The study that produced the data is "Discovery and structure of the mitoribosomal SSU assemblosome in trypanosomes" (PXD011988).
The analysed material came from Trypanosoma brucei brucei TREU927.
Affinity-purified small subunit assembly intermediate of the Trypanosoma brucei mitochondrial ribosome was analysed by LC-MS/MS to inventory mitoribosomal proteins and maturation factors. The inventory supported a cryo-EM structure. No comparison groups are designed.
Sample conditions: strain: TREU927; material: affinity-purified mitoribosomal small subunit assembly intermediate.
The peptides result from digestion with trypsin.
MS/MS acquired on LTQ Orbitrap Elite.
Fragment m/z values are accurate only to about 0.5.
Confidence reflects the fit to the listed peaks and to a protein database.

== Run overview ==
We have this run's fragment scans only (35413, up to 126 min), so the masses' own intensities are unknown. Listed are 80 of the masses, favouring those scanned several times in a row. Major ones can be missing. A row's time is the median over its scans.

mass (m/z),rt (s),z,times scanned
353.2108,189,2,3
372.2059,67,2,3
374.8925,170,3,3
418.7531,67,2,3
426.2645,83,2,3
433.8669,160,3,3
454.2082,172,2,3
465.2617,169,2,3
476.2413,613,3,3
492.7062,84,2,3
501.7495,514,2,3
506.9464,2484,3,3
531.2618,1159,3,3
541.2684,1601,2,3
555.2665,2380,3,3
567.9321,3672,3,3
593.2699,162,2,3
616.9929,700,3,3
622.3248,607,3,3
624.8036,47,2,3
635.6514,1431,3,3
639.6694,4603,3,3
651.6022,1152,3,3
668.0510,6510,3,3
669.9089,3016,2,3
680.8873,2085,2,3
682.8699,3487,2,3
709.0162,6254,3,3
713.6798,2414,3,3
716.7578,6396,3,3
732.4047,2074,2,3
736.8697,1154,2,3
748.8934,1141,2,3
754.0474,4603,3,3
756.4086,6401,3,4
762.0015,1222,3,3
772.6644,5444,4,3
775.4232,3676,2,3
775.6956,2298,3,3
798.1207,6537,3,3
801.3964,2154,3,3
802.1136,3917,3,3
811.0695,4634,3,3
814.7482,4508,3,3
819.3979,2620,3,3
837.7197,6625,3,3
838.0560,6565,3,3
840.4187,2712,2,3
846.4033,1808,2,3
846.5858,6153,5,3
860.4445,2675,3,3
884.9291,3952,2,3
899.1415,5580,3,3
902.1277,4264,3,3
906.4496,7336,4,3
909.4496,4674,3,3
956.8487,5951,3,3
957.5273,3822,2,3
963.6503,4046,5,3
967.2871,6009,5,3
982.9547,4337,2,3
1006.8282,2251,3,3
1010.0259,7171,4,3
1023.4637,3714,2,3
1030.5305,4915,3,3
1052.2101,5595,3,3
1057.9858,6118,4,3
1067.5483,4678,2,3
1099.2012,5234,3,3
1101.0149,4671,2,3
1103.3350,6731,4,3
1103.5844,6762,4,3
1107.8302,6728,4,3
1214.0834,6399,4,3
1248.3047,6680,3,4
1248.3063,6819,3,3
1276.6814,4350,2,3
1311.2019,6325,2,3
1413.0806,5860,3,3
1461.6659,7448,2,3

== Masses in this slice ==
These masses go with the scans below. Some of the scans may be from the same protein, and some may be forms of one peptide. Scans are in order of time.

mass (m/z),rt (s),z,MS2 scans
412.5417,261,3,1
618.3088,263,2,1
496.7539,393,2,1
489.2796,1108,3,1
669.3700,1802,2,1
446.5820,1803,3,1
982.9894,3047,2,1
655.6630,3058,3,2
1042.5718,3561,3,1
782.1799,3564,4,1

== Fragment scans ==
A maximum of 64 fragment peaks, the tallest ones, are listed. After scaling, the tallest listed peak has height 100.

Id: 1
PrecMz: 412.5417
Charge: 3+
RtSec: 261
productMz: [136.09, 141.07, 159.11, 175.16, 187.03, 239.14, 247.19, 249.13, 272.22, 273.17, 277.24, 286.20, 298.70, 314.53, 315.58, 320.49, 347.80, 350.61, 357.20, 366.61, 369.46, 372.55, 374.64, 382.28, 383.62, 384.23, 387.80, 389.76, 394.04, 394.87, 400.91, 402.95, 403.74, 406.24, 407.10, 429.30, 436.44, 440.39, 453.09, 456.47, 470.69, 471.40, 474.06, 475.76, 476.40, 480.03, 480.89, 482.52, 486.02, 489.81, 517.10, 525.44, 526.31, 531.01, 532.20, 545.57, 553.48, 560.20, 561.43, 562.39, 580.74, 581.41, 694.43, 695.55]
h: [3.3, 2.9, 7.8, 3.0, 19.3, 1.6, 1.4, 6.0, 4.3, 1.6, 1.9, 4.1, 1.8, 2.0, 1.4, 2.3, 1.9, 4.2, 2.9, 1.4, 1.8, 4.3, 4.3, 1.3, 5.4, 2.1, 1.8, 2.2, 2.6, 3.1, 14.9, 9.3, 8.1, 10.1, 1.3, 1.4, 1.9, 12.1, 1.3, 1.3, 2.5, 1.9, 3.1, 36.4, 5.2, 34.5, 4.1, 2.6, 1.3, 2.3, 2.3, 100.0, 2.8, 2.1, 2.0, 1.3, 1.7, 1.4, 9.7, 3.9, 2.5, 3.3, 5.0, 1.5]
Proposed peptide: GEVALHNNEPR (prob. 99%)
What each peak is: 159.11 (a(2)), 175.16 (y(1)), 187.03 (b(2)), 272.22 (y(2)), 286.20 (b(3)), 357.20 (b(4)), 440.39 (y(7)++), 475.76 (y(8)++), 525.44 (y(9)++)

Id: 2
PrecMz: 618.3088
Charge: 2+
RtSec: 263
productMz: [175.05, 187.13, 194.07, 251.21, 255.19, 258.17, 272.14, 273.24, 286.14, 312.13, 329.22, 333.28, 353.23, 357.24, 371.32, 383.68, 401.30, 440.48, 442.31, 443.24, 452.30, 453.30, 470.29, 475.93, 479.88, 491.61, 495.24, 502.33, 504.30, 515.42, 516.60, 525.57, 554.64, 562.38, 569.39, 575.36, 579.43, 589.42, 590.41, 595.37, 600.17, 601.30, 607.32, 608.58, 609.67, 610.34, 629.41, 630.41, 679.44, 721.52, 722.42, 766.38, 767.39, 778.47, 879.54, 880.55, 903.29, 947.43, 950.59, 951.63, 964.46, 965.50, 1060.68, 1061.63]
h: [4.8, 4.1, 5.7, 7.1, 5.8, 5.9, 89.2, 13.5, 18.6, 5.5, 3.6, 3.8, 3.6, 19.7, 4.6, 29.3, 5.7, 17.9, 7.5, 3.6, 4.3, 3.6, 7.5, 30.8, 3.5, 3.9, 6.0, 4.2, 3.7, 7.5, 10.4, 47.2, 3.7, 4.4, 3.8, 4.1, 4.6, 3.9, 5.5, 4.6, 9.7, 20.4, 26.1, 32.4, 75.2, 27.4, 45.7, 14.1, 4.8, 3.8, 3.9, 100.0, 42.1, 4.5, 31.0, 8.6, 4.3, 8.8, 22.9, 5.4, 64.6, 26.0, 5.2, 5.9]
Same neutral mass as scan 1, at another charge and at about the same time. Shared peaks include that scan's b(2), b(3), b(4), y(1), y(2), y(7)++, y(8)++ and y(9)++.
Proposed peptide: GEVALHNNEPR (prob. 99%)
What each peak is: 175.05 (y(1)), 187.13 (b(2)), 255.19 (y(2)-NH3), 258.17 (a(3)), 272.14 (y(2)), 286.14 (b(3)), 329.22 (a(4)), 357.24 (b(4)), 383.68 (y(6)++), 401.30 (y(3)), 440.48 (y(7)++), 442.31 (a(5)), 452.30 (b(5)-H2O), 470.29 (b(5)), 475.93 (y(8)++), 515.42 (y(4)), 525.57 (y(9)++), 589.42 (b(6)-H2O), 607.32 (b(6)), 609.67 (precursor-H2O++), 629.41 (y(5)), 630.41 (y(5) M+1), 721.52 (b(7)), 766.38 (y(6)), 767.39 (y(6) M+1), 879.54 (y(7)), 880.55 (y(7) M+1), 947.43 (b(9)-NH3), 950.59 (y(8)), 951.63 (y(8) M+1), 964.46 (b(9)), 965.50 (b(9) M+1), 1061.63 (b(10))

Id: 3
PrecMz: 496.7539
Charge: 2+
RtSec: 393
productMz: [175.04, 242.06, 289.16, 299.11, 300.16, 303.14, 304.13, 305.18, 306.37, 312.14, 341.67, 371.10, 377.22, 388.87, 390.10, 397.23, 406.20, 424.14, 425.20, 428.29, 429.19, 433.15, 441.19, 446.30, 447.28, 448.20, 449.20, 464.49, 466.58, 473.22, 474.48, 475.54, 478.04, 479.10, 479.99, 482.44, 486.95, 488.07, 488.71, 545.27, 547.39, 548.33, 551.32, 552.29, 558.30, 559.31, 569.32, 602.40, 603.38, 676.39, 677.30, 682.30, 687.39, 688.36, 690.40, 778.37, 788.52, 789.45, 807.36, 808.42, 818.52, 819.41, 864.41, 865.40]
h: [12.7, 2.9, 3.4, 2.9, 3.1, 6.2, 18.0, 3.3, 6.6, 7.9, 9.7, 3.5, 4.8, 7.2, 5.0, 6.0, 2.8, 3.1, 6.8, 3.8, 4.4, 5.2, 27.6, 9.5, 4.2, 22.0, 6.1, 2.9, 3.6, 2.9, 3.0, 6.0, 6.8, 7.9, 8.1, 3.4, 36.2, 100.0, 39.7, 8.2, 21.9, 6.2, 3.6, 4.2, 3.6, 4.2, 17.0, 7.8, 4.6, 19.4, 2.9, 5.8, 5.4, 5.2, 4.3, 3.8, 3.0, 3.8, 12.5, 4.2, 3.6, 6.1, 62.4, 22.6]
Proposed peptide: KGMEVAAMR (prob. 99%)
What each peak is: 175.04 (y(1)), 299.11 (b(3)-H2O), 300.16 (b(3)-NH3), 377.22 (y(3)), 428.29 (b(4)-H2O), 429.19 (b(4)-NH3), 446.30 (b(4)), 448.20 (y(4)), 449.20 (y(4) M+1), 488.07 (precursor-H2O++), 488.71 (precursor-NH3++), 545.27 (b(5)), 547.39 (y(5)), 548.33 (y(5) M+1), 676.39 (y(6)), 677.30 (y(6) M+1), 687.39 (b(7)), 789.45 (y(7)-H2O), 807.36 (y(7)), 808.42 (y(7) M+1), 818.52 (b(8)), 864.41 (y(8)), 865.40 (y(8) M+1)

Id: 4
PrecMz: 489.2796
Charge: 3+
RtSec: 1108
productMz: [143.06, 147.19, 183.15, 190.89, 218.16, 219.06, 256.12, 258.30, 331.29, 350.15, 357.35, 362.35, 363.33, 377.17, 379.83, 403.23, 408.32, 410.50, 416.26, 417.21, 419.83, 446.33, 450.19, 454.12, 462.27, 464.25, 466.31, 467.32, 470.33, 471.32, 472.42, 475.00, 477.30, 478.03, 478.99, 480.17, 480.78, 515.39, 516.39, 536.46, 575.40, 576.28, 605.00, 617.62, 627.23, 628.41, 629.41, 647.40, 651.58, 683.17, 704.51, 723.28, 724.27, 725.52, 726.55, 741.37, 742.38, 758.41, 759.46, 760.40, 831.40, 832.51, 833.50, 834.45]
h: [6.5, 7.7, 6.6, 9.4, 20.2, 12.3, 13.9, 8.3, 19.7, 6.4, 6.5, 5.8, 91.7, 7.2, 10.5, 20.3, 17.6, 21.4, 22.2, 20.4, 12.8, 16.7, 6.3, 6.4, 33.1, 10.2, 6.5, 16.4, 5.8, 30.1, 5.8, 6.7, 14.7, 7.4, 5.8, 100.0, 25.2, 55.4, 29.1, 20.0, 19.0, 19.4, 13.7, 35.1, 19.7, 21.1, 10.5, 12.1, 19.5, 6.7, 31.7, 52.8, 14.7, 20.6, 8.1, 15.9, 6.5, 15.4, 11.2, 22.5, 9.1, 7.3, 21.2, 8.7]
Proposed peptide: EGAHGAAFPLVIRK (prob. 95%)
What each peak is: 147.19 (y(1)), 258.30 (b(3) or y(4)++), 362.35 (b(8)-H2O++), 363.33 (y(6)++), 377.17 (b(4)-H2O), 416.26 (y(3)), 419.83 (b(9)++), 467.32 (b(10)-H2O++), 515.39 (y(4)), 536.46 (y(10)++), 576.28 (b(7)-H2O), 605.00 (y(11)++), 628.41 (y(5)), 629.41 (y(5) M+1), 651.58 (b(13)-H2O++), 723.28 (b(8)-H2O), 724.27 (b(8)-H2O M+1), 725.52 (y(6)), 726.55 (y(6) M+1), 741.37 (b(8)), 742.38 (b(8) M+1)

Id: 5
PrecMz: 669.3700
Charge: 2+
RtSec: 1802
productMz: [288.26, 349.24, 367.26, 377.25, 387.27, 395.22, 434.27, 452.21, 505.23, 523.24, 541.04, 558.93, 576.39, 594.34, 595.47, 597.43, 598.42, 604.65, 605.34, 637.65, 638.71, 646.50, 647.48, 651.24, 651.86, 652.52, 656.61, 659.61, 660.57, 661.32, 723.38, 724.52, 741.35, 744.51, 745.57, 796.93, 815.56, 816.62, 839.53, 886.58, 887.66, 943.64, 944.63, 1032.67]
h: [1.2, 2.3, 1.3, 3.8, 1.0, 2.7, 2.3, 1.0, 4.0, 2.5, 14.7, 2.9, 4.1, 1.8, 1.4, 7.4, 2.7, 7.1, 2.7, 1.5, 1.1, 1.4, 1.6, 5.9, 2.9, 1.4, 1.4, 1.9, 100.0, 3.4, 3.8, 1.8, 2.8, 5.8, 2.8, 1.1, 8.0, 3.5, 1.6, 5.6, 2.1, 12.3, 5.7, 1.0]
Relative to scan 4, this peptide measures about 128.09 Da lighter. Recurring here: that scan's b(8). Shifted by that mass, divided by the ion's charge: scan 4's y(3) to 288.26 (y(2) here), y(4) to 387.27 (y(3) here), y(6) to 597.43 (y(5) here), y(11)++ to 541.04 (y(10)++ here).
Proposed peptide: EGAHGAAFPLVIR (prob. 99%)
What each peak is: 288.26 (y(2)), 377.25 (b(4)-H2O), 387.27 (y(3)), 395.22 (b(4)), 434.27 (b(5)-H2O), 505.23 (b(6)-H2O), 523.24 (b(6)), 541.04 (y(10)++), 597.43 (y(5)), 598.42 (y(5) M+1), 660.57 (precursor-H2O++), 723.38 (b(8)-H2O), 724.52 (b(8)-H2O M+1), 741.35 (b(8)), 744.51 (y(6)), 745.57 (y(6) M+1), 815.56 (y(7)), 816.62 (y(7) M+1), 886.58 (y(8)), 887.66 (y(8) M+1), 943.64 (y(9)), 944.63 (y(9) M+1)

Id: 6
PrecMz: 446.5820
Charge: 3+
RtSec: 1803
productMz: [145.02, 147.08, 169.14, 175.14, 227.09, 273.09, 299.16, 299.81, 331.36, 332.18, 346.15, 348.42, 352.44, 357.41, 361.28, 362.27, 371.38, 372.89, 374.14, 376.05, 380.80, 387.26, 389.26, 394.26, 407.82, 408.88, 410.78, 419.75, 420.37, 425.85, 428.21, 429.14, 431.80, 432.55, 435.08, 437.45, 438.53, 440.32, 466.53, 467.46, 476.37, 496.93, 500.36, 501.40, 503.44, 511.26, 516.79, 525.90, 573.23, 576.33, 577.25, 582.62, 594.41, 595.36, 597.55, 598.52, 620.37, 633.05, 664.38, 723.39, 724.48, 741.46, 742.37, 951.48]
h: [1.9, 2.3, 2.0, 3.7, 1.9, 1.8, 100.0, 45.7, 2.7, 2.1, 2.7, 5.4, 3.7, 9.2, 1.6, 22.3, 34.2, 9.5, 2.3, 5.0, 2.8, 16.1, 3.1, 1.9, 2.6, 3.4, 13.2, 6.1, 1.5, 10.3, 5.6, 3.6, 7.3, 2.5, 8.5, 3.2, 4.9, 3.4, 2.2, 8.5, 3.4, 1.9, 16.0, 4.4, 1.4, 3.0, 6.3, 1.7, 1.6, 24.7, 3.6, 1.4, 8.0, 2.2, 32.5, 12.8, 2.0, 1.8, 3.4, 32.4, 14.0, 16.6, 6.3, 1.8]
Same neutral mass as scan 5, at another charge and at about the same time. Shared peaks include that scan's b(8), y(3) and y(5).
Proposed peptide: EGAHGAAFPLVIR (prob. 99%)
What each peak is: 175.14 (y(1)), 299.16 (y(5)++), 362.27 (b(8)-H2O++), 371.38 (b(8)++), 372.89 (y(6)++), 387.26 (y(3)), 410.78 (b(9)-H2O++), 419.75 (b(9)++), 467.46 (b(10)-H2O++), 476.37 (b(10)++), 500.36 (y(4)), 501.40 (y(4) M+1), 576.33 (b(7)-H2O or y(11)++), 594.41 (b(7)), 595.36 (b(7) M+1), 597.55 (y(5)), 598.52 (y(5) M+1), 723.39 (b(8)-H2O), 724.48 (b(8)-H2O M+1), 741.46 (b(8)), 742.37 (b(8) M+1)

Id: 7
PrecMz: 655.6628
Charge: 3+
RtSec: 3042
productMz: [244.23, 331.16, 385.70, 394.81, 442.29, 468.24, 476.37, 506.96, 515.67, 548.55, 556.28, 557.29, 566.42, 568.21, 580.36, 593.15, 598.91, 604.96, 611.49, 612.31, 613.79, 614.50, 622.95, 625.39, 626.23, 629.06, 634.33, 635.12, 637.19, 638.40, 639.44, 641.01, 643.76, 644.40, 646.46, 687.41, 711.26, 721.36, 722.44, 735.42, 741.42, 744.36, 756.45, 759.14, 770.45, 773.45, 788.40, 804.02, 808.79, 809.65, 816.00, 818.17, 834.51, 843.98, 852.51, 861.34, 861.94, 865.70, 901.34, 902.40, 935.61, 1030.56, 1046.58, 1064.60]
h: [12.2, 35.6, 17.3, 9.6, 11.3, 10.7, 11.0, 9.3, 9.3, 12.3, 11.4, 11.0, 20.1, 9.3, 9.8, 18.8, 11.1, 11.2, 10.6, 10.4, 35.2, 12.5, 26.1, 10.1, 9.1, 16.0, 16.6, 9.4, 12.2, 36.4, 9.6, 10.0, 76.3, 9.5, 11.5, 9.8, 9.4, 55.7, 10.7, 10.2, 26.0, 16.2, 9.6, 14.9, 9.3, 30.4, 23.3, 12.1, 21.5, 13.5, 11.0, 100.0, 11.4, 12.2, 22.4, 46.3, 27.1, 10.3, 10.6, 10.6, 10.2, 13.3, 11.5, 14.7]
Proposed peptide: RGDFPNTLETLQDFSPK (prob. 99%)
What each peak is: 244.23 (y(2)), 331.16 (y(3)), 394.81 (b(7)++), 468.24 (y(8)++), 476.37 (b(4)), 556.28 (b(5)-NH3), 566.42 (b(10)++), 593.15 (y(5)), 613.79 (b(11)-H2O++), 622.95 (b(11)++), 687.41 (b(6)), 721.36 (y(6)), 722.44 (y(6) M+1), 744.36 (b(13)++), 770.45 (b(7)-H2O), 788.40 (b(7)), 818.17 (b(14)++), 834.51 (y(7)), 861.34 (b(15)++), 935.61 (y(8)), 1030.56 (b(9)), 1064.60 (y(9))

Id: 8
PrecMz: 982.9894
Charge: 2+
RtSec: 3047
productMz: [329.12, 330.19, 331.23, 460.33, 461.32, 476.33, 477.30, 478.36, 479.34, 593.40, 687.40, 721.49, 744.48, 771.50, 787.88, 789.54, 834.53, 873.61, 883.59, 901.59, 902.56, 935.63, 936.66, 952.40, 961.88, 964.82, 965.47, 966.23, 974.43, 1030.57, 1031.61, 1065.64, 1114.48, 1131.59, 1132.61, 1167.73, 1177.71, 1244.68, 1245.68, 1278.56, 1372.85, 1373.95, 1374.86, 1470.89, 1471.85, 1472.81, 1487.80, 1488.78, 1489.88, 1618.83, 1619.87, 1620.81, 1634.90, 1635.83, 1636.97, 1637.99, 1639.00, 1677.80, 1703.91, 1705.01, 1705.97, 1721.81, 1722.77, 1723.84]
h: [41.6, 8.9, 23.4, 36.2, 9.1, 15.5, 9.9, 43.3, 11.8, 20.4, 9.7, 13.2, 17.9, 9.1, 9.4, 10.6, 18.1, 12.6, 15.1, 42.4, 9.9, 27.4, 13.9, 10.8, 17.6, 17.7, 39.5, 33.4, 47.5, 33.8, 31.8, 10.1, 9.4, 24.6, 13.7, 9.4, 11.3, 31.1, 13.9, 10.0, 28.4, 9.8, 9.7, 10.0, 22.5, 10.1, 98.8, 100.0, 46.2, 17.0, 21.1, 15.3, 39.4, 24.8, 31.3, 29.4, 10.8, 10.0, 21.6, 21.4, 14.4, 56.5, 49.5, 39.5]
Same neutral mass as scan 7, in a different charge state and at about the same time. The peaks in common include scan 7's b(6), b(9), b(13)++, y(3), y(5), y(6), y(7) and y(8).
Proposed peptide: RGDFPNTLETLQDFSPK (prob. 99%)
What each peak is: 329.12 (b(3)), 331.23 (y(3)), 460.33 (y(4)-H2O), 476.33 (b(4)), 478.36 (y(4)), 479.34 (y(4) M+1), 593.40 (y(5)), 687.40 (b(6)), 721.49 (y(6)), 744.48 (b(13)++), 771.50 (b(7)-NH3), 834.53 (y(7)), 883.59 (b(8)-H2O), 901.59 (b(8)), 902.56 (b(8) M+1), 935.63 (y(8)), 936.66 (y(8) M+1), 974.43 (precursor-H2O++), 1030.57 (b(9)), 1131.59 (b(10)), 1132.61 (b(10) M+1), 1177.71 (y(10)), 1244.68 (b(11)), 1245.68 (b(11) M+1), 1372.85 (b(12)), 1373.95 (b(12) M+1), 1471.85 (y(13)-H2O), 1487.80 (b(13)), 1488.78 (b(13) M+1), 1489.88 (y(13)), 1619.87 (y(14)-NH3), 1620.81 (y(14)-NH3 M+1), 1634.90 (b(14)), 1635.83 (b(14) M+1), 1636.97 (y(14)), 1637.99 (y(14) M+1), 1703.91 (b(15)-H2O), 1705.01 (b(15)-H2O M+1), 1721.81 (b(15)), 1722.77 (b(15) M+1)

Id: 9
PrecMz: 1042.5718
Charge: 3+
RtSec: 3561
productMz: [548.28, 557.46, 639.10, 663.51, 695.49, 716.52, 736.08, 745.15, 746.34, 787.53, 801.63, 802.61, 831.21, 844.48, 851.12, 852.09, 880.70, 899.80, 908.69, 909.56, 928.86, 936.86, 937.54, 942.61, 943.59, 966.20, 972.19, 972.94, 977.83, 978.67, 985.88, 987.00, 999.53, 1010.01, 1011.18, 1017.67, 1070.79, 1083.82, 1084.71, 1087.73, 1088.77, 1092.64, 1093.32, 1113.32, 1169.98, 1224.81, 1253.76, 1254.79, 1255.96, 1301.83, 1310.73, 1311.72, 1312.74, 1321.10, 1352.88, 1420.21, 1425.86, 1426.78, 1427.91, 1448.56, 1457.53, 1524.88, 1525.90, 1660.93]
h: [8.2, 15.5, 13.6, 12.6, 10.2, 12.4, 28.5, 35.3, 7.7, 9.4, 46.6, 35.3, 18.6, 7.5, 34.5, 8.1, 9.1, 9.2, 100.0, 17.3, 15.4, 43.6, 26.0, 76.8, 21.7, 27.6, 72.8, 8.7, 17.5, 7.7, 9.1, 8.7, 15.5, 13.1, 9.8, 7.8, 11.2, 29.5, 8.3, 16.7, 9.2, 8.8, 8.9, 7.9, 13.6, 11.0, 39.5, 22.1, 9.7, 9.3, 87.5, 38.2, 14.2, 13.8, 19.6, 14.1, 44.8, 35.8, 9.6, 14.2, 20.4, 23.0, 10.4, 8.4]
Proposed peptide: VLPLTHQLNAHTYIVDGPITPESVELLR (prob. 99%)
What each peak is: 663.51 (b(12)++), 716.52 (y(6)), 745.15 (b(13)++), 801.63 (b(14)++), 851.12 (b(15)++), 908.69 (b(16)++), 936.86 (b(17)++), 942.61 (y(8)), 943.59 (y(8) M+1), 972.19 (y(26)+++), 985.88 (b(18)++), 999.53 (b(9)-NH3), 1083.82 (b(20)-H2O++), 1087.73 (b(10)), 1088.77 (b(10) M+1), 1092.64 (b(20)++), 1224.81 (b(11)), 1253.76 (y(11)), 1254.79 (y(11) M+1), 1301.83 (y(23)++), 1310.73 (y(12)), 1311.72 (y(12) M+1), 1420.21 (b(26)++), 1425.86 (y(13)), 1426.78 (y(13) M+1), 1457.53 (y(26)++), 1524.88 (y(14)), 1525.90 (y(14) M+1)

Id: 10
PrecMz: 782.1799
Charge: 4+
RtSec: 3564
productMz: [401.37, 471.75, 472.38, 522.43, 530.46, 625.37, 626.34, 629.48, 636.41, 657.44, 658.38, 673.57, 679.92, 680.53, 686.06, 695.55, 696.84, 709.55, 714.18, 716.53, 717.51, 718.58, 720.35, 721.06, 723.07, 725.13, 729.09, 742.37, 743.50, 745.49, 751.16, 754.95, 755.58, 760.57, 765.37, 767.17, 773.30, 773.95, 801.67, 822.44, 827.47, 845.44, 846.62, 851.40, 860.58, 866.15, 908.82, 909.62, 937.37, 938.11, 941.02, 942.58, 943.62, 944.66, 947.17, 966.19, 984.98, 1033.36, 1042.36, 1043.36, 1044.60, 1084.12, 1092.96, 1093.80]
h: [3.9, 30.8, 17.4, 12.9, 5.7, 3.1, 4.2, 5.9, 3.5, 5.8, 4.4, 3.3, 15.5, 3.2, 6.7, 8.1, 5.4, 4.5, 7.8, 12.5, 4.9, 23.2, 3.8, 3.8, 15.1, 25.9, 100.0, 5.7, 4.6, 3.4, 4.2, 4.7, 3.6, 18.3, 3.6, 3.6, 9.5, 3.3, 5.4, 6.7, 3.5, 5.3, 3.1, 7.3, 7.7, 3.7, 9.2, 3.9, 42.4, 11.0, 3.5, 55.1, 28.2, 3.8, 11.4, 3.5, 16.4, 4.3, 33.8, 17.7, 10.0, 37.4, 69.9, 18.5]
Same neutral mass as scan 9, in a different charge state and at about the same time. Recurring here: scan 9's b(14)++, b(16)++, b(20)++, y(6) and y(8).
Proposed peptide: VLPLTHQLNAHTYIVDGPITPESVELLR (prob. 99%)
What each peak is: 401.37 (y(3)), 471.75 (y(8)++), 522.43 (y(9)++), 530.46 (y(4)), 629.48 (y(5)), 716.53 (y(6)), 717.51 (y(6) M+1), 729.09 (b(20)+++), 801.67 (b(14)++), 845.44 (y(7)), 846.62 (y(7) M+1), 908.82 (b(16)++), 937.37 (b(17)++), 942.58 (y(8)), 943.62 (y(8) M+1), 947.17 (b(26)+++), 1042.36 (b(19)++), 1092.96 (b(20)++)

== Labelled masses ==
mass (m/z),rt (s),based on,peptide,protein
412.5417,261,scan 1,GEVALHNNEPR,Tb03.26J7.930
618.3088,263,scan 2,GEVALHNNEPR,Tb03.26J7.930
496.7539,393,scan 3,KGMEVAAMR,Tb03.26J7.930
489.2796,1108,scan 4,EGAHGAAFPLVIRK,Tb03.26J7.930
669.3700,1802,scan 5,EGAHGAAFPLVIR,Tb03.26J7.930
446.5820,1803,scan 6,EGAHGAAFPLVIR,Tb03.26J7.930
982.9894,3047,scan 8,RGDFPNTLETLQDFSPK,Tb03.26J7.930
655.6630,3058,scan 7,RGDFPNTLETLQDFSPK,Tb03.26J7.930
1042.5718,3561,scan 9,VLPLTHQLNAHTYIVDGPITPESVELLR,Tb03.26J7.930
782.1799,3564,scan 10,VLPLTHQLNAHTYIVDGPITPESVELLR,Tb03.26J7.930

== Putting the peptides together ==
- Scans 1, 2, 3, 4, 5, 6, 7, 8, 9 and 10: 6 peptides of Pentacotripeptide-repeat region of PRORP domain-containing protein (Tb03.26J7.930, Q580I7). These scans cover residues 479-506 and 514-564 of its 675 residues.